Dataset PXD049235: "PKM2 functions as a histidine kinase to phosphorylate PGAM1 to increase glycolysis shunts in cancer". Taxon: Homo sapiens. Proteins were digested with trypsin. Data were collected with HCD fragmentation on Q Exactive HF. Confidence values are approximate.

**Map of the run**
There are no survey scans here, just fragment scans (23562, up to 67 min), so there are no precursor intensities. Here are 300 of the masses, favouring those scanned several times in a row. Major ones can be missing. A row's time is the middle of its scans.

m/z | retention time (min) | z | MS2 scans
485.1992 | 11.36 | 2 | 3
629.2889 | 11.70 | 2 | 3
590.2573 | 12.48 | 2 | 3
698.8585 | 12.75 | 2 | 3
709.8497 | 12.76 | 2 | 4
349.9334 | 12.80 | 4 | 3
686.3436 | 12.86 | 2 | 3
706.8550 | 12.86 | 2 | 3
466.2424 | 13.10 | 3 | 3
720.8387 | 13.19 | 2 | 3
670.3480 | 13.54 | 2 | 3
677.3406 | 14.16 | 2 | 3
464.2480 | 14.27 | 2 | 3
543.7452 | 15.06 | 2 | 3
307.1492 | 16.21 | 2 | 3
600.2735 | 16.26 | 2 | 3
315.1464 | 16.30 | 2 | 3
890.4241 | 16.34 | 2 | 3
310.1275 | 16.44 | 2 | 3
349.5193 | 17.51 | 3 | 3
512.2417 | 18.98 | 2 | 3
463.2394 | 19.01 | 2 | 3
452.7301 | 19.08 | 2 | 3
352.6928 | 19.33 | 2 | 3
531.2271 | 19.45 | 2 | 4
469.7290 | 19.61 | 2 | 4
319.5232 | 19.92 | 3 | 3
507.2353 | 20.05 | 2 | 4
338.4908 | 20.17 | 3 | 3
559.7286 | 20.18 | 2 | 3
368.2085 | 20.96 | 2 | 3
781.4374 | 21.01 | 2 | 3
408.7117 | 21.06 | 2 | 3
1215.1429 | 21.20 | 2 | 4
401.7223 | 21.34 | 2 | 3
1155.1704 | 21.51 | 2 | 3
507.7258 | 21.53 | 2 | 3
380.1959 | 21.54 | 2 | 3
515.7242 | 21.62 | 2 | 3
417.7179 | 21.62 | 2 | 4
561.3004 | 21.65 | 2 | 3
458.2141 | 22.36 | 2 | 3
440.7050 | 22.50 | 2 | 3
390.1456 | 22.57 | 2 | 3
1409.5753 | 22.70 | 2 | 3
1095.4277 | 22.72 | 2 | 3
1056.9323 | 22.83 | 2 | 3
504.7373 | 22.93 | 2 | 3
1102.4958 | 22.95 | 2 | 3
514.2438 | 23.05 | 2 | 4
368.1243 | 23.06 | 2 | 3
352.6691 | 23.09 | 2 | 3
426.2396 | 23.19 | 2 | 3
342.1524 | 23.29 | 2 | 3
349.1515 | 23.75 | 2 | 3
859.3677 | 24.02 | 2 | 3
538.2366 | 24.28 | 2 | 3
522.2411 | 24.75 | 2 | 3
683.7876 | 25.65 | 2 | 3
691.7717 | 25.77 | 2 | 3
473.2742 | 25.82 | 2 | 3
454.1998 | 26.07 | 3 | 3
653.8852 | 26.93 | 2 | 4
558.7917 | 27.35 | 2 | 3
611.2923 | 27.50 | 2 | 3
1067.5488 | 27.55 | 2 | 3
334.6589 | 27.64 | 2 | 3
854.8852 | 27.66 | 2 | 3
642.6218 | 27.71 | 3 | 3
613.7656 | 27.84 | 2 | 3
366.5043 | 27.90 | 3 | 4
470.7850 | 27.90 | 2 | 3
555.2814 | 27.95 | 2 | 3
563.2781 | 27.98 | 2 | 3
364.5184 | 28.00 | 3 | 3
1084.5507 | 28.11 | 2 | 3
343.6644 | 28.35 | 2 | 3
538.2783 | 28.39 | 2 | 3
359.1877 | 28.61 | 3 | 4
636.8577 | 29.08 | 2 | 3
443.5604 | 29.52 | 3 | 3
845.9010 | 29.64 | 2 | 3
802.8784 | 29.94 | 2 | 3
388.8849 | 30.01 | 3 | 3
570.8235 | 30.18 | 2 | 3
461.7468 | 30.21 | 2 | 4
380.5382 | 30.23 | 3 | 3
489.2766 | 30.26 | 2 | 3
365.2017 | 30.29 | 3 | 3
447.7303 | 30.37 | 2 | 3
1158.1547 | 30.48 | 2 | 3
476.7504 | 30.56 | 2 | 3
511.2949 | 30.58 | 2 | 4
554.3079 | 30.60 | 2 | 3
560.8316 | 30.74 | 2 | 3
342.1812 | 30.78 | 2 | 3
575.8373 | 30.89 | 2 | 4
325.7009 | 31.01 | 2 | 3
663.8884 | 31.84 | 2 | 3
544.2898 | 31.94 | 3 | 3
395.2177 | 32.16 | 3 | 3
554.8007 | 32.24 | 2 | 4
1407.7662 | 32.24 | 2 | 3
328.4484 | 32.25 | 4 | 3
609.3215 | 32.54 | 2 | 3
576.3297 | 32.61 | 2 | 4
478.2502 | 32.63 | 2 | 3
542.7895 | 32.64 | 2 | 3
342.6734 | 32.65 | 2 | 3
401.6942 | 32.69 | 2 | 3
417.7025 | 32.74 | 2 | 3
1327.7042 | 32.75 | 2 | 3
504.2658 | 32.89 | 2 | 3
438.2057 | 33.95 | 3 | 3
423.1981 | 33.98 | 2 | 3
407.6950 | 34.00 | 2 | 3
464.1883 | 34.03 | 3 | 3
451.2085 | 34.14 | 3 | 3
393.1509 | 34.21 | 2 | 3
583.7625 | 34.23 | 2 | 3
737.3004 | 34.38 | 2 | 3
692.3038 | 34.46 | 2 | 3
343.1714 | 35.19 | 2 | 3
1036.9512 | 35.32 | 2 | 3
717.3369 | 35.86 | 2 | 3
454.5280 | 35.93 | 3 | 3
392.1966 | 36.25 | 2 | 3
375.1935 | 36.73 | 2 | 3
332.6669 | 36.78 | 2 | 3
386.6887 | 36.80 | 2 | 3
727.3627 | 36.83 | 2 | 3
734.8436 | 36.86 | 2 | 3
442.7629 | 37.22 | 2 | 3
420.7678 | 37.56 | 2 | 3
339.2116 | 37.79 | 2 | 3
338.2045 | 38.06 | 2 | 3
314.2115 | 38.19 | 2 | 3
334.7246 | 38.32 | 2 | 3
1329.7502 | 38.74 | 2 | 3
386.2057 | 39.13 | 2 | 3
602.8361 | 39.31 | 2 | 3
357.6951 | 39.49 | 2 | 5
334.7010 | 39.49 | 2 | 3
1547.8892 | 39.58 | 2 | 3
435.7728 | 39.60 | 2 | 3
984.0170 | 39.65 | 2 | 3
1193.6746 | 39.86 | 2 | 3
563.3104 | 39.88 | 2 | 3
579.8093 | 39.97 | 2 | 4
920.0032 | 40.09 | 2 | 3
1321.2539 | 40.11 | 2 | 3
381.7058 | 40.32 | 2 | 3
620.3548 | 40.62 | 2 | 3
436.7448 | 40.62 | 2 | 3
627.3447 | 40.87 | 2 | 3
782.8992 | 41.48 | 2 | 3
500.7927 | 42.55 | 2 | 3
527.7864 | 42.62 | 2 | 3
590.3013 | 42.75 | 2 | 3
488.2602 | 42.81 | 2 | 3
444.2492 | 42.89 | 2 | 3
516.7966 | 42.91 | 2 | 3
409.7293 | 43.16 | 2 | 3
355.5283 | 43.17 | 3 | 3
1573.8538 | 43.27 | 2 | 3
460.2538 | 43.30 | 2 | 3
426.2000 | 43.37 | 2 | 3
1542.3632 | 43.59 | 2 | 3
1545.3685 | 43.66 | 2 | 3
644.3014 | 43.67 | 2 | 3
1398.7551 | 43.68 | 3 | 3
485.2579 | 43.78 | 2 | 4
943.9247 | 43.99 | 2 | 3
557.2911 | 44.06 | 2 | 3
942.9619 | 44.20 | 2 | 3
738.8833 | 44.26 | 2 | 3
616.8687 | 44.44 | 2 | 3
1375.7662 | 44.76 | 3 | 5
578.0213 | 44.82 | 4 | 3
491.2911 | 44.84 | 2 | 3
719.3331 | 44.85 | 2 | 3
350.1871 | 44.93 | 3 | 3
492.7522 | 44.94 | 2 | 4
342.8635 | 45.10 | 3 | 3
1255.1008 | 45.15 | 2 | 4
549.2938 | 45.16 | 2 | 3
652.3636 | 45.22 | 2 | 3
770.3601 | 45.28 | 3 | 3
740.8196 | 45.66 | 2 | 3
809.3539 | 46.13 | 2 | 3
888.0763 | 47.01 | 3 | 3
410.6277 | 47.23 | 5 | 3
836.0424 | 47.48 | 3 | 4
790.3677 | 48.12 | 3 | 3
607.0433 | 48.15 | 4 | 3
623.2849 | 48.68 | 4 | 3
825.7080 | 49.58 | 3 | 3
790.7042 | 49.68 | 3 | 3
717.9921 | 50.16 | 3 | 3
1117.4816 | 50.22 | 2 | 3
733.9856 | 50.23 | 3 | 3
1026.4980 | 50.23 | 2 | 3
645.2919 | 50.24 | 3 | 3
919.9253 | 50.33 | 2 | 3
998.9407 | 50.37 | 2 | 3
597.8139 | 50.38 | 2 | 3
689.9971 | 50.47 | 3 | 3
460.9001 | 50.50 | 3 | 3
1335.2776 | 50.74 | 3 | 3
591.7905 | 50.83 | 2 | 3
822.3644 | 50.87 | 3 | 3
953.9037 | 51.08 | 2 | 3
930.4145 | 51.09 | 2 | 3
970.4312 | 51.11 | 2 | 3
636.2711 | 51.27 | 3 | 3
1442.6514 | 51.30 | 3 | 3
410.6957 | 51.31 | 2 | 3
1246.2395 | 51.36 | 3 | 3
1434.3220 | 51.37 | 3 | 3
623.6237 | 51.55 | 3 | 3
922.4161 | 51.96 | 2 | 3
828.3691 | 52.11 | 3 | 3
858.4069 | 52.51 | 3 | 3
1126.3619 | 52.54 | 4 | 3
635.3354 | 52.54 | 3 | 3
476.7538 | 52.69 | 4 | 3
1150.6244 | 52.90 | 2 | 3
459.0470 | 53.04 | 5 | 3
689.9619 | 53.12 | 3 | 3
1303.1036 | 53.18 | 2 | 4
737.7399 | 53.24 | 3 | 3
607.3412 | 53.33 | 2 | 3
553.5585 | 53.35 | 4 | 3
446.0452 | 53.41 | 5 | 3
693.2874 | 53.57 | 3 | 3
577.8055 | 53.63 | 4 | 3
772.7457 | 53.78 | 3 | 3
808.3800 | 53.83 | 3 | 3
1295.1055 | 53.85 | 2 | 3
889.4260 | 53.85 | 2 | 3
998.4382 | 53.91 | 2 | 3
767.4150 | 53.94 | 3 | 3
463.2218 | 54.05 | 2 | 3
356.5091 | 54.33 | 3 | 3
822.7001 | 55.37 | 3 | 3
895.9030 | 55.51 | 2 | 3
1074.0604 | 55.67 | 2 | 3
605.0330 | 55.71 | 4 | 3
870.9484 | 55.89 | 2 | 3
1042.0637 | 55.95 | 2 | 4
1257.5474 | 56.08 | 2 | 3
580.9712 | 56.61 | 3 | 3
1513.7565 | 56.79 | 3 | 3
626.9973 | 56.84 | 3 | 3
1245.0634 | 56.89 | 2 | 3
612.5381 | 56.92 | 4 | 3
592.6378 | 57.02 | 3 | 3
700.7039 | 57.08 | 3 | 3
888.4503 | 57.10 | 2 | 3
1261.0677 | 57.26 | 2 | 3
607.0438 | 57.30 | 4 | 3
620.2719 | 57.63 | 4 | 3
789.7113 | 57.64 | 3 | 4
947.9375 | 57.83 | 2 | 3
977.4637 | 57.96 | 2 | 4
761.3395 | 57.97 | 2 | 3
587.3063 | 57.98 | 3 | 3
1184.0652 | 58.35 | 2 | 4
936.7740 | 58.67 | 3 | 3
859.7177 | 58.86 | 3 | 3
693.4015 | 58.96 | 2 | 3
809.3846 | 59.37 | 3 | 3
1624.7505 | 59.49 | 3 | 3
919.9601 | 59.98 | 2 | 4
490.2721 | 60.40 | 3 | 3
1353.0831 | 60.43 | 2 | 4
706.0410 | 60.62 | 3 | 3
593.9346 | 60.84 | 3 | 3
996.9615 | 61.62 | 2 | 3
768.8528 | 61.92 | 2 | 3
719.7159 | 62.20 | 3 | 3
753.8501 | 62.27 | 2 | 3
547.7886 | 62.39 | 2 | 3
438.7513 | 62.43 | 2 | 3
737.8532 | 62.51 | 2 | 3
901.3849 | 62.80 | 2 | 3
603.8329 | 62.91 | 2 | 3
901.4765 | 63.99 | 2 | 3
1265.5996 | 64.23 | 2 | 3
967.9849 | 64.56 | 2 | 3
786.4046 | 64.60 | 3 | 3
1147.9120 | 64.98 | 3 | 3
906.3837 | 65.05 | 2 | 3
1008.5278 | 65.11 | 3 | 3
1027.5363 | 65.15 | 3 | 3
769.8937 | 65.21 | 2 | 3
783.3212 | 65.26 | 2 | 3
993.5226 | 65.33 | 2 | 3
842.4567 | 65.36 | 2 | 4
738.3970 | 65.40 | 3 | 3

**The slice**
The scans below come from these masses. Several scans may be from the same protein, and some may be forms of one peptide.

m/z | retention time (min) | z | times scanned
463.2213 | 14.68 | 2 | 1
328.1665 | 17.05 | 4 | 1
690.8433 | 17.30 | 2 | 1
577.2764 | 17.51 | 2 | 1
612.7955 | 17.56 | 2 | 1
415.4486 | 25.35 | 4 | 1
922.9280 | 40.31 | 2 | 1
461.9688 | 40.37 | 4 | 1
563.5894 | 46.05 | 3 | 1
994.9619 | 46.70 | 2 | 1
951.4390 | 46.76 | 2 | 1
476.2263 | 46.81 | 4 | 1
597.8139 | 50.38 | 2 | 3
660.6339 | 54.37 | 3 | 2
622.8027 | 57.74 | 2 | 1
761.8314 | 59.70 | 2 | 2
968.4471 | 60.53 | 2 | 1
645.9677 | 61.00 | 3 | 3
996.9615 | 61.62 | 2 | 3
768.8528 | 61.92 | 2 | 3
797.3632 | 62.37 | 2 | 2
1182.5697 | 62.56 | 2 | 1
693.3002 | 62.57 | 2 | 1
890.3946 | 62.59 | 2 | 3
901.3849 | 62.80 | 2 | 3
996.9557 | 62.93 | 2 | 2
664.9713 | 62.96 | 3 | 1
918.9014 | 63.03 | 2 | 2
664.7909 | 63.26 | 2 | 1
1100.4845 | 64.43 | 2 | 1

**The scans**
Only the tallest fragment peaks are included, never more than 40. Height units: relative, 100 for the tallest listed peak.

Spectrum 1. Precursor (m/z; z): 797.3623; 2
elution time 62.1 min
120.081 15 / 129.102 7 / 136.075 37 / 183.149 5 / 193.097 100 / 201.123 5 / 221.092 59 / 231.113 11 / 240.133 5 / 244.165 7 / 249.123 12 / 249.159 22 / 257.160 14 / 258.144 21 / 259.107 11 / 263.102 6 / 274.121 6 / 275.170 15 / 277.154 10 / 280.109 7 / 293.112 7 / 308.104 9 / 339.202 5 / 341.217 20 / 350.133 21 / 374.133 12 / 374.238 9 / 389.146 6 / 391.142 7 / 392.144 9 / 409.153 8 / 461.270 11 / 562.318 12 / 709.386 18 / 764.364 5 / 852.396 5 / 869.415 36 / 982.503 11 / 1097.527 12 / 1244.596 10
Matches:
1) GYEFDIC[+57.0215]FTSVQK [99%]
Protein: Phosphoglycerate mutase 1 (PGAM1, P18669)
Ion assignments:
120.081 Imm-F
129.102 y1-H2O
136.075 Imm-Y
193.097 a2
221.092 b2
231.113 int(FT-H2O)
249.123 int(FT)
257.160 y2-H2O
258.144 y2-NH3
263.102 int(FD)
274.121 int(IC[+57.0215])
275.170 y2
280.109 int(C[+57.0215]F-CO)
293.112 int(YE)
308.104 int(C[+57.0215]F)
350.133 b3
374.133 int(EFD-H2O)
374.238 y3
389.146 int(DIC[+57.0215])
391.142 int(C[+57.0215]FT-H2O)
392.144 int(EFD)
409.153 int(C[+57.0215]FT)
461.270 y4
562.318 y5
709.386 y6
852.396 y7-NH3
869.415 y7
982.503 y8
1097.527 y9
1244.596 y10

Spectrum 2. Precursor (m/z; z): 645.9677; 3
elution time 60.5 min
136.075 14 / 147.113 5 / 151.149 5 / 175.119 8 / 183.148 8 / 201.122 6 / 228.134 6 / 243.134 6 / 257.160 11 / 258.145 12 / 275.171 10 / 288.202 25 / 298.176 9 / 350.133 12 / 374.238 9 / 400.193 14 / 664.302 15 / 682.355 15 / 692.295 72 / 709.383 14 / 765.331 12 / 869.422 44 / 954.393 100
Relative to scan 1, this peptide measures about 342.17 Da heavier. The peaks in common include scan 1's y2, y3, y6 and y7. Moved by the same mass: that scan's b3 to 692.295 (b6 here).
Matches:
1) RDAGYEFDIC[+57.0215]FTSVQK [99%]
Protein: Phosphoglycerate mutase 1 (PGAM1, P18669)
Ion assignments:
136.075 Imm-Y
147.113 y1
228.134 int(VQ)
257.160 y2-H2O
258.145 y2-NH3
275.171 y2
350.133 int(GYE)
374.238 y3
400.193 b4
664.302 a6
692.295 b6
709.383 y6
869.422 y7
954.393 b8

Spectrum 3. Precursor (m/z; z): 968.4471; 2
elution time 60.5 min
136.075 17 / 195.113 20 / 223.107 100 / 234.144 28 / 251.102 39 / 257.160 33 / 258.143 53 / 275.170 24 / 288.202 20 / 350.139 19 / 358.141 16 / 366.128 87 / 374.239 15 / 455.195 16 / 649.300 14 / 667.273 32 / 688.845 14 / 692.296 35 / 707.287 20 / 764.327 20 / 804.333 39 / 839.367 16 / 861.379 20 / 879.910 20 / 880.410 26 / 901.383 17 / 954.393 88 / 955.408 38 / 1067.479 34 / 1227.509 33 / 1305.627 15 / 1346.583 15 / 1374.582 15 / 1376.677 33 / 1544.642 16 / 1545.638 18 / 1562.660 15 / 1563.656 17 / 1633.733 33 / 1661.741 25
Same neutral mass as scan 2, in a different charge state and at about the same time. Recurring here: scan 2's b6, b8, y2 and y3.
Matches:
1) RDAGYEFDIC[+57.0215]FTSVQK [99%]
Protein: Phosphoglycerate mutase 1 (PGAM1, P18669)
Ion assignments:
136.075 Imm-Y
257.160 y2-H2O
258.143 y2-NH3
275.170 y2
374.239 y3
692.296 b6
839.367 b7
954.393 b8
1067.479 b9
1227.509 b10
1346.583 a11
1374.582 b11
1544.642 b13-H2O
1545.638 b13-NH3
1562.660 b13
1563.656 b13 isotope
1633.733 a14
1661.741 b14

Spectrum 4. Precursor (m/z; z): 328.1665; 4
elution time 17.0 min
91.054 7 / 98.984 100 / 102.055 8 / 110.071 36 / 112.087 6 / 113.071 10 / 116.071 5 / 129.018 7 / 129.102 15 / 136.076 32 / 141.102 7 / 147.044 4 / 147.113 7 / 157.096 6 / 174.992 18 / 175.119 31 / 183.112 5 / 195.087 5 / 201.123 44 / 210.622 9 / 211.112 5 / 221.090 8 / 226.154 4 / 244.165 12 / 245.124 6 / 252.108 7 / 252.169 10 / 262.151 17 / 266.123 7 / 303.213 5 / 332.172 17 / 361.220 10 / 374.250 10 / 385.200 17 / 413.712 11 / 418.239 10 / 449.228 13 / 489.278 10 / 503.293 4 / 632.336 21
Matches:
1) DLSPAGHEEAKR [99%]
Protein: Phosphoglycerate mutase 1 (PGAM1, P18669) (or a close relative)
Ion assignments:
102.055 Imm-E
110.071 Imm-H
112.087 Imm-R-NH3
175.119 y1
201.123 a2
266.123 int(AGH)
303.213 y2
332.172 y9+++
374.250 y3
385.200 y6++
413.712 y7++
449.228 y8++
503.293 y4
632.336 y5

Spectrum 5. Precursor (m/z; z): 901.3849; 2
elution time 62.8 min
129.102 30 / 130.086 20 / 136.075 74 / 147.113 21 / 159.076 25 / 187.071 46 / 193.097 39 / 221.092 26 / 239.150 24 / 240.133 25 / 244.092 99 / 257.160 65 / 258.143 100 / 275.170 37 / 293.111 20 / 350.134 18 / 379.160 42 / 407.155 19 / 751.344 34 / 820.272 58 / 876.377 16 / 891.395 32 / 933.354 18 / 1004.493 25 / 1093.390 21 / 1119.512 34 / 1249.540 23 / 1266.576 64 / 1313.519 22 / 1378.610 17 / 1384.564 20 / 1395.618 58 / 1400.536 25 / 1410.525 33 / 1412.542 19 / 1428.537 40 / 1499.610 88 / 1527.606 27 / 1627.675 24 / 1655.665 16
Compared with scan 3, this peptide measures about 134.12 Da lighter. The peaks in common include scan 3's y2. Moved by the same mass: that scan's b8 to 820.272 (b7 here), b9 to 933.354 (b8 here), b10 to 1093.390 (b9 here), b13 to 1428.537 (b12 here), b14 to 1527.606 (b13 here).
Matches:
1) DAGYEFDIC[+57.0215]FTSVQK with a sodium ion in place of a proton (+21.982 Da); the site is not settled [90%]
Protein: Phosphoglycerate mutase 1 (PGAM1, P18669)
Ion assignments:
129.102 y1-H2O
130.086 y1-NH3
136.075 Imm-Y
147.113 y1
159.076 a2
187.071 b2
193.097 int(GY-CO)
221.092 int(GY)
244.092 b3
257.160 y2-H2O
258.143 y2-NH3
275.170 y2
293.111 int(YE)
350.134 int(GYE)
379.160 a4
407.155 b4
820.272 b7
933.354 b8
1093.390 b9
1119.512 y9
1249.540 y10-NH3
1266.576 y10
1395.618 y11
1400.536 a12
1410.525 b12-H2O
1428.537 b12
1499.610 a13
1527.606 b13
1627.675 a14
1655.665 b14

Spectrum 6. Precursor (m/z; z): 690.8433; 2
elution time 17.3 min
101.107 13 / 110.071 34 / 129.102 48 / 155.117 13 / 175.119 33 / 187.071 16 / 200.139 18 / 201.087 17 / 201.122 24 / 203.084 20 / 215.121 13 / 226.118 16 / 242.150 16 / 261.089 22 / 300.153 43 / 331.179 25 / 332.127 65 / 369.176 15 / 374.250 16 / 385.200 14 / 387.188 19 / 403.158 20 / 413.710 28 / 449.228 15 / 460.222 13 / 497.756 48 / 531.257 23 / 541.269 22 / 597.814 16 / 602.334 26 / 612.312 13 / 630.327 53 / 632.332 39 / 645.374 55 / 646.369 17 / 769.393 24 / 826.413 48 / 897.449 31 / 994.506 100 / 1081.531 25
Relative to scan 4, the neutral mass is about 71.04 Da heavier. Shared peaks include scan 4's y1, y3, y5, y6++, y7++ and y8++.
Matches:
1) ADLSPAGHEEAKR [99%]
Protein: Phosphoglycerate mutase 1 (PGAM1, P18669) (or a close relative)
Ion assignments:
101.107 Imm-K
110.071 Imm-H
175.119 y1
187.071 b2
200.139 int(AK)
201.087 int(EA)
201.122 int(LS)
226.118 int(PAG)
300.153 b3
369.176 b4-H2O
374.250 y3
385.200 y6++
387.188 b4
413.710 y7++
449.228 y8++
497.756 y9++
541.269 y10++
597.814 y11++
632.332 y5
769.393 y6
826.413 y7
897.449 y8
994.506 y9
1081.531 y10

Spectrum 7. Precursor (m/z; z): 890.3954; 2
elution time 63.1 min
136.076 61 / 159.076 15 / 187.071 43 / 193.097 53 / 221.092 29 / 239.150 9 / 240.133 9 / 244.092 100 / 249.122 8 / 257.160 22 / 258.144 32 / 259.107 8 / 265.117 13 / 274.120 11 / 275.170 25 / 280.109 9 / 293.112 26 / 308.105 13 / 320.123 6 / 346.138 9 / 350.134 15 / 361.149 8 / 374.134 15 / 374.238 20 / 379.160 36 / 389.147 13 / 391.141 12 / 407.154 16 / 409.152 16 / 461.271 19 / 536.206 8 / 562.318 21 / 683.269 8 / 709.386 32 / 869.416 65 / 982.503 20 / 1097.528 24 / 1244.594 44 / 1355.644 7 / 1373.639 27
Against scan 5, this peptide measures about 21.98 Da lighter. Recurring here: that scan's b2, b3, b4 and y2. Moved by the same mass: that scan's y9 to 1097.528, y10 to 1244.594, y11 to 1373.639.
Matches:
1) DAGYEFDIC[+57.0215]FTSVQK [99%]
Protein: Phosphoglycerate mutase 1 (PGAM1, P18669)
Ion assignments:
136.076 Imm-Y
159.076 a2
187.071 b2
193.097 int(GY-CO)
221.092 int(GY)
244.092 b3
249.122 int(FT)
257.160 y2-H2O
258.144 y2-NH3
265.117 int(YE-CO)
274.120 int(IC[+57.0215])
275.170 y2
280.109 int(C[+57.0215]F-CO)
293.112 int(YE)
308.105 int(C[+57.0215]F)
350.134 int(GYE)
374.238 y3
379.160 a4
389.147 b4-H2O
391.141 int(C[+57.0215]FT-H2O)
407.154 b4
409.152 int(C[+57.0215]FT)
461.271 y4
562.318 y5
683.269 b6
709.386 y6
869.416 y7
982.503 y8
1097.528 y9
1244.594 y10
1373.639 y11

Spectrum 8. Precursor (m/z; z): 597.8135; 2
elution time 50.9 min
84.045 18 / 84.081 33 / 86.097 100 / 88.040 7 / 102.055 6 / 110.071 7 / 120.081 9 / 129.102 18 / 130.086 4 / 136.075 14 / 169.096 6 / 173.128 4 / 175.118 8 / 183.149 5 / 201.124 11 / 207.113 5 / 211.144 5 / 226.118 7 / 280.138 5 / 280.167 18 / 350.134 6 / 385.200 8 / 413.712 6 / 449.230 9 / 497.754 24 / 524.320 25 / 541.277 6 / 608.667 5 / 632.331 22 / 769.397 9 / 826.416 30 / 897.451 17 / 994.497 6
Against scan 4, the neutral mass is about 115.02 Da lighter. Shared peaks include that scan's y1, y5, y6++, y7++ and y8++.
Matches:
1) LSPAGHEEAKR [99%]
Protein: Phosphoglycerate mutase 1 (PGAM1, P18669) (or a close relative)
Ion assignments:
84.045 Imm-E-H2O
84.081 Imm-K-NH3
86.097 Imm-L/I
102.055 Imm-E
110.071 Imm-H
169.096 int(PA)
173.128 a2
175.118 y1
201.124 b2
226.118 int(PAG)
280.167 b3-H2O
385.200 y6++
413.712 y7++
449.230 y8++
497.754 y9++
541.277 y10++
632.331 y5
769.397 y6
826.416 y7
897.451 y8
994.497 y9

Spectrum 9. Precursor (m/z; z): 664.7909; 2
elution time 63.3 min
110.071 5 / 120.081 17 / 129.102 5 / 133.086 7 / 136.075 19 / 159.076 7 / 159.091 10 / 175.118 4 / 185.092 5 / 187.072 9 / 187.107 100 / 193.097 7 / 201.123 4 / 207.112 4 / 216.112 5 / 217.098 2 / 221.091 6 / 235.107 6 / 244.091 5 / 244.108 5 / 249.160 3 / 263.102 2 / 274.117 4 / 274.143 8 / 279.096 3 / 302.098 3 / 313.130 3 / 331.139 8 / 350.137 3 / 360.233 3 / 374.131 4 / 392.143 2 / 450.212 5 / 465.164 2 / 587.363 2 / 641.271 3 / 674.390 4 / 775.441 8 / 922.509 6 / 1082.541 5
Matches:
1) FSGWYDADLSPA [65%]
Protein: Phosphoglycerate mutase 1 (PGAM1, P18669), if the peptide is right
Ion assignments:
120.081 Imm-F
136.075 Imm-Y
159.076 int(DA-CO)
159.091 Imm-W
185.092 int(SP)
187.072 int(DA)
187.107 y2
201.123 int(LS)
207.112 a2
216.112 int(GW-CO)
217.098 b2-H2O
235.107 b2
244.108 int(GW)
274.117 b3-H2O
274.143 y3
279.096 int(YD)
302.098 int(DAD)
313.130 int(SGW-H2O)
331.139 int(SGW)
350.137 int(YDA)
465.164 int(YDAD)
641.271 b5

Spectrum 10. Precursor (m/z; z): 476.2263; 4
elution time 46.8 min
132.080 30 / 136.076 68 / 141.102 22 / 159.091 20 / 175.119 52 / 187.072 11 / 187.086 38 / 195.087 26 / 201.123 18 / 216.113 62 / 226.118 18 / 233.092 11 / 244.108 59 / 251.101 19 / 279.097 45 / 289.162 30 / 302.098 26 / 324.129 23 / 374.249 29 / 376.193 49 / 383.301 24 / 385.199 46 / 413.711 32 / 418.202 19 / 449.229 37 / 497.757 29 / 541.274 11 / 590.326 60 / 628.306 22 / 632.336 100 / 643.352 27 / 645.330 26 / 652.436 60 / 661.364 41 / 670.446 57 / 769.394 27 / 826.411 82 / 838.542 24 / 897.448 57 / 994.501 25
Relative to scan 6, this peptide measures about 521.20 Da heavier. Shared peaks include scan 6's y6++, y7, y7++, y8, y8++, y9, y9++ and y10++.
Matches:
1) GWYDADLSPAGHEEAKR [99%]
Protein: Phosphoglycerate mutase 1 (PGAM1, P18669)
Ion assignments:
136.076 Imm-Y
159.091 Imm-W
175.119 y1
187.072 int(DA)
195.087 int(GH)
201.123 int(LS)
216.113 a2
226.118 int(PAG)
244.108 b2
251.101 int(YD-CO)
279.097 int(YD)
302.098 int(DAD)
324.129 int(GHE)
374.249 y3
376.193 y6-H2O++
385.199 y6++
413.711 y7++
449.229 y8++
497.757 y9++
541.274 y10++
632.336 y5
769.394 y6
826.411 y7
897.448 y8
994.501 y9

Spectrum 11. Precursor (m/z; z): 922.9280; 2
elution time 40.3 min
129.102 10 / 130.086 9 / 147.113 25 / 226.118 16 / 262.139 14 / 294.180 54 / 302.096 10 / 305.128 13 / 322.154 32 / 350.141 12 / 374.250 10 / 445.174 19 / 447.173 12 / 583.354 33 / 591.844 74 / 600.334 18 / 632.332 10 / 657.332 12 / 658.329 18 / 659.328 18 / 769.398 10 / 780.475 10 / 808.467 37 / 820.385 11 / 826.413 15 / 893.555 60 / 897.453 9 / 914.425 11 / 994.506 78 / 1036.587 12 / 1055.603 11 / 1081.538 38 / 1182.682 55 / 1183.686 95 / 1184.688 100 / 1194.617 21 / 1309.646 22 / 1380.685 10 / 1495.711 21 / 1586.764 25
Against scan 10, this peptide measures about 57.03 Da lighter. Shared peaks include scan 10's y3, y5, y6, y7, y8 and y9.
Matches:
1) WYDADLSPAGHEEAKR [99%]
Protein: Phosphoglycerate mutase 1 (PGAM1, P18669) (or a close relative)
Ion assignments:
226.118 int(PAG)
302.096 int(DAD)
322.154 a2
374.250 y3
632.332 y5
769.398 y6
826.413 y7
897.453 y8
914.425 precursor-NH3++
994.506 y9
1081.538 y10
1194.617 y11
1309.646 y12
1380.685 y13
1495.711 y14

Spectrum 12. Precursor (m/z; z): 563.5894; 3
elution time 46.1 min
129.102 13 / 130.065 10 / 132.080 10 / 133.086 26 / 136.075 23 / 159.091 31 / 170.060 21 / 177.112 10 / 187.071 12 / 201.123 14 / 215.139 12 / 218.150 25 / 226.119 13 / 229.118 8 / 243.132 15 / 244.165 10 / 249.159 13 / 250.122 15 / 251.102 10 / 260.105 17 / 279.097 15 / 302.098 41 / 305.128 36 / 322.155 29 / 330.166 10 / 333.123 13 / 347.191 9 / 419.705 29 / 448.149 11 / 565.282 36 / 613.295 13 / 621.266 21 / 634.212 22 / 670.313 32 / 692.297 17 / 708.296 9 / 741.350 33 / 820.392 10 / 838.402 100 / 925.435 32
Compared with scan 11, this peptide measures about 156.10 Da lighter. Shifted by that mass: scan 11's y3 to 218.150 (y2 here), y6 to 613.295 (y5 here), y7 to 670.313 (y6 here), y8 to 741.350 (y7 here), y9 to 838.402 (y8 here).
Matches:
1) WYDADLSPAGHEEAK [99%]
Protein: Phosphoglycerate mutase 1 (PGAM1, P18669) (or a close relative)
Ion assignments:
129.102 y1-H2O
136.075 Imm-Y
159.091 Imm-W
187.071 int(DA)
201.123 y2-NH3
218.150 y2
226.119 int(PAG)
229.118 int(DL)
251.102 int(YD-CO)
279.097 int(YD)
302.098 int(DAD)
322.155 a2
330.166 y3-NH3
347.191 y3
419.705 y8++
613.295 y5
670.313 y6
741.350 y7
820.392 y8-H2O
838.402 y8
925.435 y9

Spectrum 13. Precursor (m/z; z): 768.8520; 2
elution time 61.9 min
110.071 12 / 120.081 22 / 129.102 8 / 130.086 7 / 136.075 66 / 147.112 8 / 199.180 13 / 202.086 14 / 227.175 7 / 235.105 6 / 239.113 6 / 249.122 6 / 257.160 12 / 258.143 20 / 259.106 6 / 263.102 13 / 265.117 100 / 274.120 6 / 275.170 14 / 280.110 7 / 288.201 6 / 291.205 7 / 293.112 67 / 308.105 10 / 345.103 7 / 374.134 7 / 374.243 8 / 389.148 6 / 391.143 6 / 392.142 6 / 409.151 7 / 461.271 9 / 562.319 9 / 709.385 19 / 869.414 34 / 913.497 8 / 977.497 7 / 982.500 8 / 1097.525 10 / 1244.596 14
Compared with scan 1, the neutral mass is about 57.02 Da lighter. Shared peaks include that scan's y3, y4, y5, y6, y7, y8, y9 and y10. Shifted by that mass: that scan's b3 to 293.112 (b2 here).
Matches:
1) YEFDIC[+57.0215]FTSVQK [99%]
Protein: Phosphoglycerate mutase 1 (PGAM1, P18669)
Ion assignments:
120.081 Imm-F
129.102 y1-H2O
130.086 y1-NH3
136.075 Imm-Y
147.112 y1
235.105 int(FD-CO)
249.122 int(FT)
257.160 y2-H2O
258.143 y2-NH3
263.102 int(FD)
265.117 a2
274.120 int(IC[+57.0215])
275.170 y2
280.110 int(C[+57.0215]F-CO)
293.112 b2
308.105 int(C[+57.0215]F)
374.134 int(EFD-H2O)
374.243 y3
389.148 int(DIC[+57.0215])
391.143 int(C[+57.0215]FT-H2O)
392.142 int(EFD)
409.151 int(C[+57.0215]FT)
461.271 y4
562.319 y5
709.385 y6
869.414 y7
982.500 y8
1097.525 y9
1244.596 y10

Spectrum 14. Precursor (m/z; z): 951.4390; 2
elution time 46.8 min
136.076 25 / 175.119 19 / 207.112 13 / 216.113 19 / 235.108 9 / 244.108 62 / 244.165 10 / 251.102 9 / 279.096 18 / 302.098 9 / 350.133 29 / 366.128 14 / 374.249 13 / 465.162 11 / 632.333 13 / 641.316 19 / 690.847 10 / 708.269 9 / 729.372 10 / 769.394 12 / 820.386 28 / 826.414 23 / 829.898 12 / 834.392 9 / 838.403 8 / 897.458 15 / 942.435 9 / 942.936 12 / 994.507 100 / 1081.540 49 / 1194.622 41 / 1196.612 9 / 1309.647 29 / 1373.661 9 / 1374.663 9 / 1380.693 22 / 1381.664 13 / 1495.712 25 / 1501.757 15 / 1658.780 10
Same neutral mass as scan 10, in a different charge state and at about the same time. Recurring here: that scan's b2, y1, y3, y5, y6, y7, y8 and y9.
Matches:
1) GWYDADLSPAGHEEAKR [99%]
Protein: Phosphoglycerate mutase 1 (PGAM1, P18669)
Ion assignments:
136.076 Imm-Y
175.119 y1
216.113 a2
244.108 b2
251.102 int(YD-CO)
279.096 int(YD)
302.098 int(DAD)
350.133 int(YDA)
374.249 y3
465.162 int(YDAD)
632.333 y5
690.847 y13++
708.269 b6
769.394 y6
826.414 y7
829.898 y15++
897.458 y8
942.435 precursor-H2O++
942.936 precursor-NH3++
994.507 y9
1081.540 y10
1194.622 y11
1309.647 y12
1380.693 y13
1495.712 y14
1658.780 y15

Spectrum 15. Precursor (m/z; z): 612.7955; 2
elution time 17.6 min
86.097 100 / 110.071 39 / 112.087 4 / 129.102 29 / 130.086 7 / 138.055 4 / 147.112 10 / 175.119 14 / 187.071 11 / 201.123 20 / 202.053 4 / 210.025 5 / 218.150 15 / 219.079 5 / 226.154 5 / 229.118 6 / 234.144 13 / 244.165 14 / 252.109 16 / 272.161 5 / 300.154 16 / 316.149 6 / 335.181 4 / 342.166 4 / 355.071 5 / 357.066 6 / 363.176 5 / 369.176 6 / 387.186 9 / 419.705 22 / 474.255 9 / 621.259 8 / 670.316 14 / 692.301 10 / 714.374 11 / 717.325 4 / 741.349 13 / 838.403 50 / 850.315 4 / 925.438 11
Compared with scan 6, this peptide measures about 156.10 Da lighter. The peaks in common include that scan's b2, b3 and b4. Moved by the same mass, divided by the ion's charge: scan 6's y3 to 218.150 (y2 here), y7 to 670.316 (y6 here), y8 to 741.349 (y7 here), y9 to 838.403 (y8 here), y9++ to 419.705 (y8++ here).
Matches:
1) ADLSPAGHEEAK [99%]
Protein: Phosphoglycerate mutase 1 (PGAM1, P18669) (or a close relative)
Ion assignments:
86.097 Imm-L/I
110.071 Imm-H
129.102 y1-H2O
130.086 y1-NH3
147.112 y1
187.071 b2
201.123 y2-NH3
218.150 y2
229.118 int(DL)
272.161 a3
300.154 b3
316.149 int(DLS)
363.176 int(PAGH)
369.176 b4-H2O
387.186 b4
419.705 y8++
621.259 int(PAGHEE)
670.316 y6
741.349 y7
838.403 y8
925.438 y9

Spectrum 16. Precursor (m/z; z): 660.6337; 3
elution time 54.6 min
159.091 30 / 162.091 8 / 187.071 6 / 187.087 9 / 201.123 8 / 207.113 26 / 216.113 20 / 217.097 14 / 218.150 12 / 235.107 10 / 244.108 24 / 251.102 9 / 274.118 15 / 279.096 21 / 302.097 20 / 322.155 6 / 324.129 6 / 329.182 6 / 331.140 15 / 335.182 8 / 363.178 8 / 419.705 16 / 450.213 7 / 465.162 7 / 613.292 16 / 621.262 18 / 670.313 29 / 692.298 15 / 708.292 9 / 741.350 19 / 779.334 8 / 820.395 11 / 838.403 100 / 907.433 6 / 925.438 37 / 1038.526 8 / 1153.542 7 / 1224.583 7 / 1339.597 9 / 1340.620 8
Relative to scan 12, the neutral mass is about 291.13 Da heavier. Shared peaks include that scan's y2, y5, y6, y7, y8, y8++ and y9.
Matches:
1) FSGWYDADLSPAGHEEAK [99%]
Protein: Phosphoglycerate mutase 1 (PGAM1, P18669)
Ion assignments:
159.091 Imm-W
187.071 int(DA)
201.123 y2-NH3
207.113 a2
216.113 int(GW-CO)
217.097 b2-H2O
218.150 y2
235.107 b2
244.108 int(GW)
251.102 int(YD-CO)
274.118 b3-H2O
279.096 int(YD)
302.097 int(DAD)
324.129 int(GHE)
329.182 y3-H2O
331.140 int(SGW)
363.178 int(PAGH)
419.705 y8++
465.162 int(YDAD)
613.292 y5
621.262 int(PAGHEE)
670.313 y6
741.350 y7
820.395 y8-H2O
838.403 y8
907.433 y9-H2O
925.438 y9
1038.526 y10
1153.542 y11
1224.583 y12
1339.597 y13

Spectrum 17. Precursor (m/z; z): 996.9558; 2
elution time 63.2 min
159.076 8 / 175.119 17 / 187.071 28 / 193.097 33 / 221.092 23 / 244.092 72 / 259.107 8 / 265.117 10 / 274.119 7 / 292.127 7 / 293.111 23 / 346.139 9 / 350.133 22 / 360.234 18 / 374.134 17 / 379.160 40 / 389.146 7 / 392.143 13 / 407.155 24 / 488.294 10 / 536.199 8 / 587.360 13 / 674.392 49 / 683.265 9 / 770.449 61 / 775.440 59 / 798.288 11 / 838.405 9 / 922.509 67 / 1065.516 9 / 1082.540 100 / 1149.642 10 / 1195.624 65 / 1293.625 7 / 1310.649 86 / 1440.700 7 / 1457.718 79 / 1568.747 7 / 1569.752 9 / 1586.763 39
Relative to scan 7, this peptide measures about 213.12 Da heavier. The peaks in common include that scan's b2, b3, b4 and b6. Shifted by that mass: scan 7's y2 to 488.294 (y3 here), y3 to 587.360 (y4 here), y4 to 674.392 (y5 here), y5 to 775.440 (y6 here), y6 to 922.509 (y7 here).
Matches:
1) DAGYEFDIC[+57.0215]FTSVQK[+57.0215]R [90%]
Protein: Phosphoglycerate mutase 1 (PGAM1, P18669)
Ion assignments:
159.076 a2
175.119 y1
187.071 b2
193.097 int(GY-CO)
221.092 int(GY)
244.092 b3
265.117 int(YE-CO)
274.119 int(IC[+57.0215])
292.127 int(AGY)
293.111 int(YE)
350.133 int(GYE)
360.234 y2
374.134 int(EFD-H2O)
379.160 a4
389.146 b4-H2O
392.143 int(EFD)
407.155 b4
488.294 y3
536.199 b5
587.360 y4
674.392 y5
683.265 b6
775.440 y6
798.288 b7
922.509 y7
1065.516 y8-NH3
1082.540 y8
1195.624 y9
1293.625 y10-NH3
1310.649 y10
1440.700 y11-NH3
1457.718 y11
1568.747 y12-H2O
1569.752 y12-H2O isotope
1586.763 y12

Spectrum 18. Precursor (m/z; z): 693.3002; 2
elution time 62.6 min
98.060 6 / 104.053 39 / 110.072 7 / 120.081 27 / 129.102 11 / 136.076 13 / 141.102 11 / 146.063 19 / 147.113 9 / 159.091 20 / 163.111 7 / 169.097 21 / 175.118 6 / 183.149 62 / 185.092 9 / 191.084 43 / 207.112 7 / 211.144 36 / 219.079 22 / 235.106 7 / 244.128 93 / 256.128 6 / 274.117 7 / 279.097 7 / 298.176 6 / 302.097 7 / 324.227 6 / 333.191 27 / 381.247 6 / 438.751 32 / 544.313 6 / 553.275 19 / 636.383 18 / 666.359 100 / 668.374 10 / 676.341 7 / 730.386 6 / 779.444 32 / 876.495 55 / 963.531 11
Matches:
1) FSGWYDADLSPAG [40%]
Protein: Phosphoglycerate mutase 1 (PGAM1, P18669), if the peptide is right
Ion assignments:
120.081 Imm-F
136.076 Imm-Y
159.091 Imm-W
207.112 a2
235.106 b2
244.128 y3
256.128 int(SPA)
274.117 b3-H2O
298.176 int(LSP)
302.097 int(DAD)

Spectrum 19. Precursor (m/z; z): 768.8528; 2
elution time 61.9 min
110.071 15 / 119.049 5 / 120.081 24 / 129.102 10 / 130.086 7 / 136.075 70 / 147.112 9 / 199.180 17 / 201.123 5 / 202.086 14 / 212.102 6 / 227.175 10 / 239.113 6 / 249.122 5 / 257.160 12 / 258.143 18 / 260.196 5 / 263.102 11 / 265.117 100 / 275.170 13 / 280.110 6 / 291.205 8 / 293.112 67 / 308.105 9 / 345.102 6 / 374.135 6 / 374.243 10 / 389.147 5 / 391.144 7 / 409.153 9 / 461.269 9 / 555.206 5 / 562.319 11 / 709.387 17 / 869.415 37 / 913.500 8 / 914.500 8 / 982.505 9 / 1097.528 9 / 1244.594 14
Same precursor as scan 13 and at about the same time. Shared peaks include that scan's y3, y4, y5, y6, y7, y8, y9 and y10.
Matches:
1) YEFDIC[+57.0215]FTSVQK [99%]
Protein: Phosphoglycerate mutase 1 (PGAM1, P18669)
Ion assignments:
120.081 Imm-F
129.102 y1-H2O
130.086 y1-NH3
136.075 Imm-Y
147.112 y1
249.122 int(FT)
257.160 y2-H2O
258.143 y2-NH3
263.102 int(FD)
265.117 a2
275.170 y2
280.110 int(C[+57.0215]F-CO)
293.112 b2
308.105 int(C[+57.0215]F)
374.243 y3
389.147 int(DIC[+57.0215])
391.144 int(C[+57.0215]FT-H2O)
409.153 int(C[+57.0215]FT)
461.269 y4
555.206 b4
562.319 y5
709.387 y6
869.415 y7
982.505 y8
1097.528 y9
1244.594 y10

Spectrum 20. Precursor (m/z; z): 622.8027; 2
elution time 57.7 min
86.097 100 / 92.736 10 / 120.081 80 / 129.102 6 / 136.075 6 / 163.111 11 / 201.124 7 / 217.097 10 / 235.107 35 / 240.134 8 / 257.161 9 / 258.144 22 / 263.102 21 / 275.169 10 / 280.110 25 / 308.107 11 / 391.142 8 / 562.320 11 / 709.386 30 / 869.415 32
Against scan 13, the neutral mass is about 292.10 Da lighter. Recurring here: scan 13's y2, y5, y6 and y7.
Matches:
1) FDIC[+57.0215]FTSVQK [99%]
Protein: Phosphoglycerate mutase 1 (PGAM1, P18669)
Ion assignments:
86.097 Imm-L/I
120.081 Imm-F
129.102 y1-H2O
235.107 a2
257.161 y2-H2O
258.144 y2-NH3
263.102 b2
275.169 y2
280.110 int(C[+57.0215]F-CO)
308.107 int(C[+57.0215]F)
562.320 y5
709.386 y6
869.415 y7

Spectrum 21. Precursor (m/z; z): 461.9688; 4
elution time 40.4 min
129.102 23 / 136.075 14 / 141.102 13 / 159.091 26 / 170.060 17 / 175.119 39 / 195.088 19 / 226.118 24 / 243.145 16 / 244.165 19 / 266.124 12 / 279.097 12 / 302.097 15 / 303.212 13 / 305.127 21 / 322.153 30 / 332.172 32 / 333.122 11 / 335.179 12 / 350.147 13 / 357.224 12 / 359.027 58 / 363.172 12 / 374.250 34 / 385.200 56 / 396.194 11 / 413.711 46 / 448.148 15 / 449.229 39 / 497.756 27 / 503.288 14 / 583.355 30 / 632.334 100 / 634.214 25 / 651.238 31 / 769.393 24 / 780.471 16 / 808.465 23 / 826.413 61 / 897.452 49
The same neutral mass as scan 11, in a different charge state and at about the same time. Recurring here: that scan's y3, y5, y6, y7 and y8.
Matches:
1) WYDADLSPAGHEEAKR [99%]
Protein: Phosphoglycerate mutase 1 (PGAM1, P18669) (or a close relative)
Ion assignments:
136.075 Imm-Y
159.091 Imm-W
175.119 y1
195.088 int(GH)
226.118 int(PAG)
243.145 y4-H2O++
266.124 int(AGH)
279.097 int(YD)
302.097 int(DAD)
303.212 y2
322.153 a2
332.172 y9+++
350.147 b2
357.224 y3-NH3
374.250 y3
385.200 y6++
413.711 y7++
449.229 y8++
497.756 y9++
503.288 y4
632.334 y5
651.238 b5
769.393 y6
826.413 y7
897.452 y8

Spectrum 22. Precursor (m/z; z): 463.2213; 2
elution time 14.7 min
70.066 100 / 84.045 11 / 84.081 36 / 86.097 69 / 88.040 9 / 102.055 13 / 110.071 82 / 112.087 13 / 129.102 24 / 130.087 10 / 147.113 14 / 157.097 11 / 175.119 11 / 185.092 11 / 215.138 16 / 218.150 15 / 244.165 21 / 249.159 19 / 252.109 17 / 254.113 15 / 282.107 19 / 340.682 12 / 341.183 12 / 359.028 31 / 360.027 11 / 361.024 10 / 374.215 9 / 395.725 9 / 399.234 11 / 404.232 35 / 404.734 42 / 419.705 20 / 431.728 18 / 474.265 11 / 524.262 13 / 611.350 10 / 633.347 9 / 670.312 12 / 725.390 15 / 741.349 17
Against scan 15, this peptide measures about 299.15 Da lighter. Recurring here: that scan's y1, y2, y6, y7 and y8++.
Matches:
1) SPAGHEEAK [85%]
Protein: Phosphoglycerate mutase 1 (PGAM1, P18669) (or a close relative)
Ion assignments:
70.066 Imm-P
84.045 Imm-E-H2O
84.081 Imm-K-NH3
102.055 Imm-E
110.071 Imm-H
129.102 y1-H2O
130.087 y1-NH3
147.113 y1
157.097 a2
185.092 b2
218.150 y2
419.705 y8++
670.312 y6
741.349 y7

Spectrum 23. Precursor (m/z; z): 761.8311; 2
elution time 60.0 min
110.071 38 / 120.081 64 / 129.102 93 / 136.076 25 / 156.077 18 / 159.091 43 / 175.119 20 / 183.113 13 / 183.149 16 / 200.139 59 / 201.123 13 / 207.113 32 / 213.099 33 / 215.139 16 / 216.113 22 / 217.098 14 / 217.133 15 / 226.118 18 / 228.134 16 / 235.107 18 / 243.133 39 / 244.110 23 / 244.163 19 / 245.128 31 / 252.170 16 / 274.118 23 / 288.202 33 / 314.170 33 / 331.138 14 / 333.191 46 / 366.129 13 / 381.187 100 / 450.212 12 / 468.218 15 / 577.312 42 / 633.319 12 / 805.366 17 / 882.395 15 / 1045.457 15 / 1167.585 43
Matches:
1) FSGWYDADLSPAGH [99%]
Protein: Phosphoglycerate mutase 1 (PGAM1, P18669)
Ion assignments:
110.071 Imm-H
120.081 Imm-F
136.076 Imm-Y
156.077 y1
159.091 Imm-W
183.113 int(LS-H2O)
201.123 int(LS)
207.113 a2
213.099 y2
216.113 int(GW-CO)
217.098 b2-H2O
226.118 int(PAG)
235.107 b2
244.110 int(GW)
274.118 b3-H2O
331.138 int(SGW)
381.187 y4
450.212 y5-H2O
468.218 y5
882.395 y9
1045.457 y10

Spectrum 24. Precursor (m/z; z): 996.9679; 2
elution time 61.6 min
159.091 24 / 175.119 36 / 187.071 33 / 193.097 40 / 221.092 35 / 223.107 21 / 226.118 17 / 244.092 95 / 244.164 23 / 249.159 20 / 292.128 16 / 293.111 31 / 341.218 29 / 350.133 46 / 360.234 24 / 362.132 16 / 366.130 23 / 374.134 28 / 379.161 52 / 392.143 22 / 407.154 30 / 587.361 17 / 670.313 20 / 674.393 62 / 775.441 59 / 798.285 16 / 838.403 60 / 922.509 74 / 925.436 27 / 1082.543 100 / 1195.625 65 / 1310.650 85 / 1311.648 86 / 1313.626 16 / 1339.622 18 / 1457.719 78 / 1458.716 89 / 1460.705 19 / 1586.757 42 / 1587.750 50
The same precursor as scan 17, but 2 min earlier. The peaks in common include scan 17's y5, y6, y7, y8, y9, y10, y11 and y12.
Matches:
1) DAGYEFDIC[+57.0215]FTSVQK[+57.0215]R [90%]
Protein: Phosphoglycerate mutase 1 (PGAM1, P18669)
Ion assignments:
175.119 y1
187.071 b2
193.097 int(GY-CO)
221.092 int(GY)
244.092 b3
292.128 int(AGY)
293.111 int(YE)
350.133 int(GYE)
360.234 y2
374.134 int(EFD-H2O)
379.161 a4
392.143 int(EFD)
407.154 b4
587.361 y4
674.393 y5
775.441 y6
798.285 b7
922.509 y7
1082.543 y8
1195.625 y9
1310.650 y10
1311.648 y10 isotope
1457.719 y11
1458.716 y11 isotope
1586.757 y12
1587.750 y12 isotope

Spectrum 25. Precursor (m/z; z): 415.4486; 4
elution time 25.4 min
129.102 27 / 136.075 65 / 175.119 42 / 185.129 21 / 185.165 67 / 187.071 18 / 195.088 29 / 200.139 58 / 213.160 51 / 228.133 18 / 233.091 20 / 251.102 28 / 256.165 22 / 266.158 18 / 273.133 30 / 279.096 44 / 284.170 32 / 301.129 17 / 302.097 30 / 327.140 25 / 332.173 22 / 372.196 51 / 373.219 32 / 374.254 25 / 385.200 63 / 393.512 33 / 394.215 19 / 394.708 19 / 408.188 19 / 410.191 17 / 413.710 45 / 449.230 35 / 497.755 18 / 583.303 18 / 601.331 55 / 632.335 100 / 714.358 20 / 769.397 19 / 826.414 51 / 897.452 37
Relative to scan 11, the neutral mass is about 186.08 Da lighter. Recurring here: that scan's y3, y5, y6, y7 and y8.
Matches:
1) YDADLSPAGHEEAKR [99%]
Protein: Phosphoglycerate mutase 1 (PGAM1, P18669) (or a close relative)
Ion assignments:
136.075 Imm-Y
175.119 y1
187.071 int(DA)
195.088 int(GH)
200.139 int(AK)
251.102 a2
279.096 b2
302.097 int(DAD)
332.173 y9+++
374.254 y3
385.200 y6++
413.710 y7++
449.230 y8++
497.755 y9++
632.335 y5
769.397 y6
826.414 y7
897.452 y8

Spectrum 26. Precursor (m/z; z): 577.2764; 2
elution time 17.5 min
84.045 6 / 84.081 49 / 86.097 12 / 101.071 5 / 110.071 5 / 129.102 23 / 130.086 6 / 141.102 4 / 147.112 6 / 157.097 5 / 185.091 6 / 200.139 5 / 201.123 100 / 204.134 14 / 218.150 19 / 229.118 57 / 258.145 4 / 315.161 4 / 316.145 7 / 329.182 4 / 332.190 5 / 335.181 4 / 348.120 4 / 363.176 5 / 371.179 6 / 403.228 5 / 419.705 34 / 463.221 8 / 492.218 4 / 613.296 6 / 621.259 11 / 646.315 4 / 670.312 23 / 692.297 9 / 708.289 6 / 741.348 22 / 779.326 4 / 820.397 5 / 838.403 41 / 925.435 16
Compared with scan 15, this peptide measures about 71.04 Da lighter. Recurring here: that scan's y1, y2, y6, y7, y8, y8++ and y9. Shifted by that mass: scan 15's b3 to 229.118 (b2 here), b4 to 316.145 (b3 here).
Matches:
1) DLSPAGHEEAK [99%]
Protein: Phosphoglycerate mutase 1 (PGAM1, P18669) (or a close relative)
Ion assignments:
84.045 Imm-E-H2O
84.081 Imm-K-NH3
86.097 Imm-L/I
110.071 Imm-H
129.102 y1-H2O
130.086 y1-NH3
147.112 y1
157.097 int(SP-CO)
185.091 int(SP)
200.139 y2-H2O
201.123 a2
218.150 y2
229.118 b2
316.145 b3
329.182 y3-H2O
363.176 int(PAGH)
371.179 y7++
419.705 y8++
463.221 y9++
492.218 int(PAGHE)
613.296 y5
621.259 int(PAGHEE)
670.312 y6
741.348 y7
820.397 y8-H2O
838.403 y8
925.435 y9

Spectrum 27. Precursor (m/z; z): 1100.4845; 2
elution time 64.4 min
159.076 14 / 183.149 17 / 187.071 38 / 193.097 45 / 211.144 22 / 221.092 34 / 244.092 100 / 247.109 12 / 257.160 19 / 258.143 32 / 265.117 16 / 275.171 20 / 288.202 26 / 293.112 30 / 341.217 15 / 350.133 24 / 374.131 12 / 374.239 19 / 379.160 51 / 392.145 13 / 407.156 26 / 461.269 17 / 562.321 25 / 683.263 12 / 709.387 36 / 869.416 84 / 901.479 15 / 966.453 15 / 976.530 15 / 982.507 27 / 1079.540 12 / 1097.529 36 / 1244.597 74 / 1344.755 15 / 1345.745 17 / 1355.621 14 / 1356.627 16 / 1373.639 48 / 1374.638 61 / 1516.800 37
Against scan 2, the neutral mass is about 264.07 Da heavier. Shared peaks include that scan's y2, y3, y6 and y7.
Matches:
1) ALRDAGY[+79.9663]EFDIC[+57.0215]FTSVQK [99%]
Protein: Phosphoglycerate mutase 1 (PGAM1, P18669)
Ion assignments:
244.092 int(DAG)
257.160 y2-H2O
258.143 y2-NH3
275.171 y2
374.131 int(EFD-H2O)
374.239 y3
392.145 int(EFD)
461.269 y4
562.321 y5
709.387 y6
869.416 y7
982.507 y8
1097.529 y9
1244.597 y10
1355.621 y11-H2O
1356.627 y11-H2O isotope
1373.639 y11
1374.638 y11 isotope

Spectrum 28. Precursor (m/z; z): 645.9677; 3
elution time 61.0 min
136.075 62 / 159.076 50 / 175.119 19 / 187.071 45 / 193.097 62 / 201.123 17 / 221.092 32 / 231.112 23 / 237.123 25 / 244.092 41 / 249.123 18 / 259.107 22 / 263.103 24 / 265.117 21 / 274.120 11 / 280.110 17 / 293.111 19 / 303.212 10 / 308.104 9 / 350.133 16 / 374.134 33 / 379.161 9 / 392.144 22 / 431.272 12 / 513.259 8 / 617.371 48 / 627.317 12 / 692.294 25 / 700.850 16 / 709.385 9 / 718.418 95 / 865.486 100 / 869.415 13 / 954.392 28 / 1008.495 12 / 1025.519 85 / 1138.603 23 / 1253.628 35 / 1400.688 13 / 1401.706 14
Against scan 17, this peptide measures about 57.02 Da lighter. Shared peaks include scan 17's b2, b3 and y1. Shifted by that mass: that scan's y2 to 303.212, y3 to 431.272, y5 to 617.371, y6 to 718.418, y7 to 865.486.
Matches:
1) DAGYEFDIC[+57.0215]FTSVQKR [99%]
Protein: Phosphoglycerate mutase 1 (PGAM1, P18669)
Ion assignments:
136.075 Imm-Y
159.076 a2
175.119 y1
187.071 b2
193.097 int(GY-CO)
221.092 int(GY)
231.112 int(FT-H2O)
244.092 b3
249.123 int(FT)
263.103 int(FD)
265.117 int(YE-CO)
274.120 int(IC[+57.0215])
280.110 int(C[+57.0215]F-CO)
293.111 int(YE)
303.212 y2
308.104 int(C[+57.0215]F)
350.133 int(GYE)
374.134 int(EFD-H2O)
392.144 int(EFD)
431.272 y3
513.259 y8++
617.371 y5
627.317 y10++
700.850 y11++
718.418 y6
865.486 y7
1008.495 y8-NH3
1025.519 y8
1138.603 y9
1253.628 y10
1400.688 y11

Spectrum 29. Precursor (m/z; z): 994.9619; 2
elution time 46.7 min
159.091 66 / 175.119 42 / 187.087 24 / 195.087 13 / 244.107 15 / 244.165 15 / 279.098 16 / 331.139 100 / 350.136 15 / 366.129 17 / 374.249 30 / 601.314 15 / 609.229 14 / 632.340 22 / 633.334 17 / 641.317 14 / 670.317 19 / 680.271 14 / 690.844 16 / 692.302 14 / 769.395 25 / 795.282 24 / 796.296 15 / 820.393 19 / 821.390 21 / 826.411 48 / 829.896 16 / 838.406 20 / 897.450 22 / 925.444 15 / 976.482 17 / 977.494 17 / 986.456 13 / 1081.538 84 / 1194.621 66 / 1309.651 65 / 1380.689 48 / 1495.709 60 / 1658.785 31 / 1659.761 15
Compared with scan 10, this peptide measures about 87.03 Da heavier. Recurring here: scan 10's y1, y3, y5, y6, y7 and y8. Shifted by that mass: scan 10's b2 to 331.139 (b3 here), y9 to 1081.538 (y10 here).
Matches:
1) SGWYDADLSPAGHEEAKR [99%]
Protein: Phosphoglycerate mutase 1 (PGAM1, P18669)
Ion assignments:
159.091 Imm-W
175.119 y1
195.087 int(GH)
244.107 int(GW)
279.098 int(YD)
331.139 b3
350.136 int(YDA)
374.249 y3
609.229 b5
632.340 y5
680.271 b6
690.844 y13++
769.395 y6
795.282 b7
821.390 y15-NH3++
826.411 y7
829.896 y15++
897.450 y8
976.482 y9-H2O
977.494 y9-NH3
986.456 precursor-NH3++
1081.538 y10
1194.621 y11
1309.651 y12
1380.689 y13
1495.709 y14
1658.785 y15

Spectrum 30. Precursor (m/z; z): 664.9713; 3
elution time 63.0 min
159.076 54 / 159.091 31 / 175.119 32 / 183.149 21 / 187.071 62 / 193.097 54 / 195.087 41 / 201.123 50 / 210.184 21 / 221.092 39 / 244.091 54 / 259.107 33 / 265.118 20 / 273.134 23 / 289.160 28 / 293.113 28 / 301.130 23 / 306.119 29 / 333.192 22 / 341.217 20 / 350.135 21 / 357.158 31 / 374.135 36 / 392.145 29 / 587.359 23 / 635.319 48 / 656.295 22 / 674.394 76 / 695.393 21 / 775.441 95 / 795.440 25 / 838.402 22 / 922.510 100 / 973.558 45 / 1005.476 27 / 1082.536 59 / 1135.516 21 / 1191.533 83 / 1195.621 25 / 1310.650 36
Same neutral mass as scan 17, in a different charge state and at about the same time. The peaks in common include that scan's y1, y4, y5, y6, y7, y8, y9 and y10.
Matches:
1) DAGYEFDIC[+57.0215]FTSVQK[+57.0215]R [70%]
Protein: Phosphoglycerate mutase 1 (PGAM1, P18669), if the peptide is right
Ion assignments:
159.076 a2
175.119 y1
187.071 b2
193.097 int(GY-CO)
221.092 int(GY)
244.091 b3
265.118 int(YE-CO)
293.113 int(YE)
350.135 int(GYE)
374.135 int(EFD-H2O)
392.145 int(EFD)
587.359 y4
674.394 y5
775.441 y6
922.510 y7
1082.536 y8
1195.621 y9
1310.650 y10

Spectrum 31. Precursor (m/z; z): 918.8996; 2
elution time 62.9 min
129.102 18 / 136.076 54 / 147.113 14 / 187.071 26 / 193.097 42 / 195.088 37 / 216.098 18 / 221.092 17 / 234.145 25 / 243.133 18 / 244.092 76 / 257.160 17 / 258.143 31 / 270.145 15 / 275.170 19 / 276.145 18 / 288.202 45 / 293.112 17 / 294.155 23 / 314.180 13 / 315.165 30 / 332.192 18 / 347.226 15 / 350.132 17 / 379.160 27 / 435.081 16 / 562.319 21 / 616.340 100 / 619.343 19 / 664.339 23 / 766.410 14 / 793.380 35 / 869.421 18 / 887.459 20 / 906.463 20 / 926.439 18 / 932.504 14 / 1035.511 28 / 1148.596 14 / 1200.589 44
Matches: no reliable match

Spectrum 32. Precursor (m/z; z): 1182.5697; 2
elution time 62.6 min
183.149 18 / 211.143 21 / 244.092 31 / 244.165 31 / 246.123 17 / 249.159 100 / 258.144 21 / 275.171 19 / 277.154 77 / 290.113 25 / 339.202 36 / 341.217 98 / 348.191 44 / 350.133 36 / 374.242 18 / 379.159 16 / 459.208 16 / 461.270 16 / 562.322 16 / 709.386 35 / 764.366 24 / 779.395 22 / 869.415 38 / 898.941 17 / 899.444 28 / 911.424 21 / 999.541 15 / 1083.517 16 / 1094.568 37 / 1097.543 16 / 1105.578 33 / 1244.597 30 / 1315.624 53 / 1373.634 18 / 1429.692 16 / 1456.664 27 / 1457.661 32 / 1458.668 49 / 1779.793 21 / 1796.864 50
Matches:
1) GGQALRDAGYEFDIC[+57.0215]FTSVQK with an M+2 precursor [70%]
2) GGQ[+0.9840]ALRDAGYEFDIC[+57.0215]FTSVQK with an M+1 precursor [25%]
Protein: Phosphoglycerate mutase 1 (PGAM1, P18669)
Ion assignments under the best match:
258.144 y2-NH3
275.171 y2
374.242 y3
461.270 y4
562.322 y5
709.386 y6
869.415 y7
1097.543 y9
1244.597 y10
1373.634 y11
1779.793 y15

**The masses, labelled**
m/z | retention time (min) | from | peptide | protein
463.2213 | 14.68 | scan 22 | SPAGHEEAK | PGAM1 (or a close relative)
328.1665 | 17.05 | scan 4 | DLSPAGHEEAKR | PGAM1 (or a close relative)
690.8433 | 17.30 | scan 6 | ADLSPAGHEEAKR | PGAM1 (or a close relative)
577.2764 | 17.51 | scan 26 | DLSPAGHEEAK | PGAM1 (or a close relative)
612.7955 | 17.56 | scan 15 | ADLSPAGHEEAK | PGAM1 (or a close relative)
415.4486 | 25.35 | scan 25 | YDADLSPAGHEEAKR | PGAM1 (or a close relative)
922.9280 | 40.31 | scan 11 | WYDADLSPAGHEEAKR | PGAM1 (or a close relative)
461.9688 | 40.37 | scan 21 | WYDADLSPAGHEEAKR | PGAM1 (or a close relative)
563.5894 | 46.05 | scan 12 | WYDADLSPAGHEEAK | PGAM1 (or a close relative)
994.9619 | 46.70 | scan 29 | SGWYDADLSPAGHEEAKR | PGAM1
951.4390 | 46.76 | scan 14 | GWYDADLSPAGHEEAKR | PGAM1
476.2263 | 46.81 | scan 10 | GWYDADLSPAGHEEAKR | PGAM1
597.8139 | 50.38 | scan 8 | LSPAGHEEAKR | PGAM1 (or a close relative)
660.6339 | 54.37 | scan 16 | FSGWYDADLSPAGHEEAK | PGAM1
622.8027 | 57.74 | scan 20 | FDIC[+57.0215]FTSVQK | PGAM1
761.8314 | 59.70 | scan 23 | FSGWYDADLSPAGH | PGAM1
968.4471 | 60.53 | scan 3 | RDAGYEFDIC[+57.0215]FTSVQK | PGAM1
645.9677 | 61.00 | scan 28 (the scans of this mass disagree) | DAGYEFDIC[+57.0215]FTSVQKR | PGAM1
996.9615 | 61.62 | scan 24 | DAGYEFDIC[+57.0215]FTSVQK[+57.0215]R | PGAM1
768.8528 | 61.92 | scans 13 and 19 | YEFDIC[+57.0215]FTSVQK | PGAM1
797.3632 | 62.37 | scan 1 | GYEFDIC[+57.0215]FTSVQK | PGAM1
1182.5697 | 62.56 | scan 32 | GGQALRDAGYEFDIC[+57.0215]FTSVQK with an M+2 precursor (uncertain) | PGAM1
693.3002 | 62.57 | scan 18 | FSGWYDADLSPAG (only a guess) | PGAM1, if the peptide is right
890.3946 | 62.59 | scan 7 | DAGYEFDIC[+57.0215]FTSVQK | PGAM1
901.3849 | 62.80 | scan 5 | DAGYEFDIC[+57.0215]FTSVQK with a sodium ion in place of a proton (+21.982 Da); the site is not settled | PGAM1
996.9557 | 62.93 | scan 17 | DAGYEFDIC[+57.0215]FTSVQK[+57.0215]R | PGAM1
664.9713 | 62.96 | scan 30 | DAGYEFDIC[+57.0215]FTSVQK[+57.0215]R (uncertain) | PGAM1, if the peptide is right
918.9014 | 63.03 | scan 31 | unknown | -
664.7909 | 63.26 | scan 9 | FSGWYDADLSPA (uncertain) | PGAM1, if the peptide is right
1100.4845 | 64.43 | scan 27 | ALRDAGY[+79.9663]EFDIC[+57.0215]FTSVQK | PGAM1

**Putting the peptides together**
- Scans 1, 2, 3, 4, 5, 6, 7, 8, 10, 11, 12, 13, 14, 15, 16, 17, 19, 20, 21, 22, 23, 24, 25, 26, 27, 28, 29 and 32: 21 peptides of Phosphoglycerate mutase 1 (PGAM1, P18669). These scans cover residues 22-62 of its 254 residues. 9 of the peptides could also come from a close relative. Scans 9, 18 and 30 may belong here too.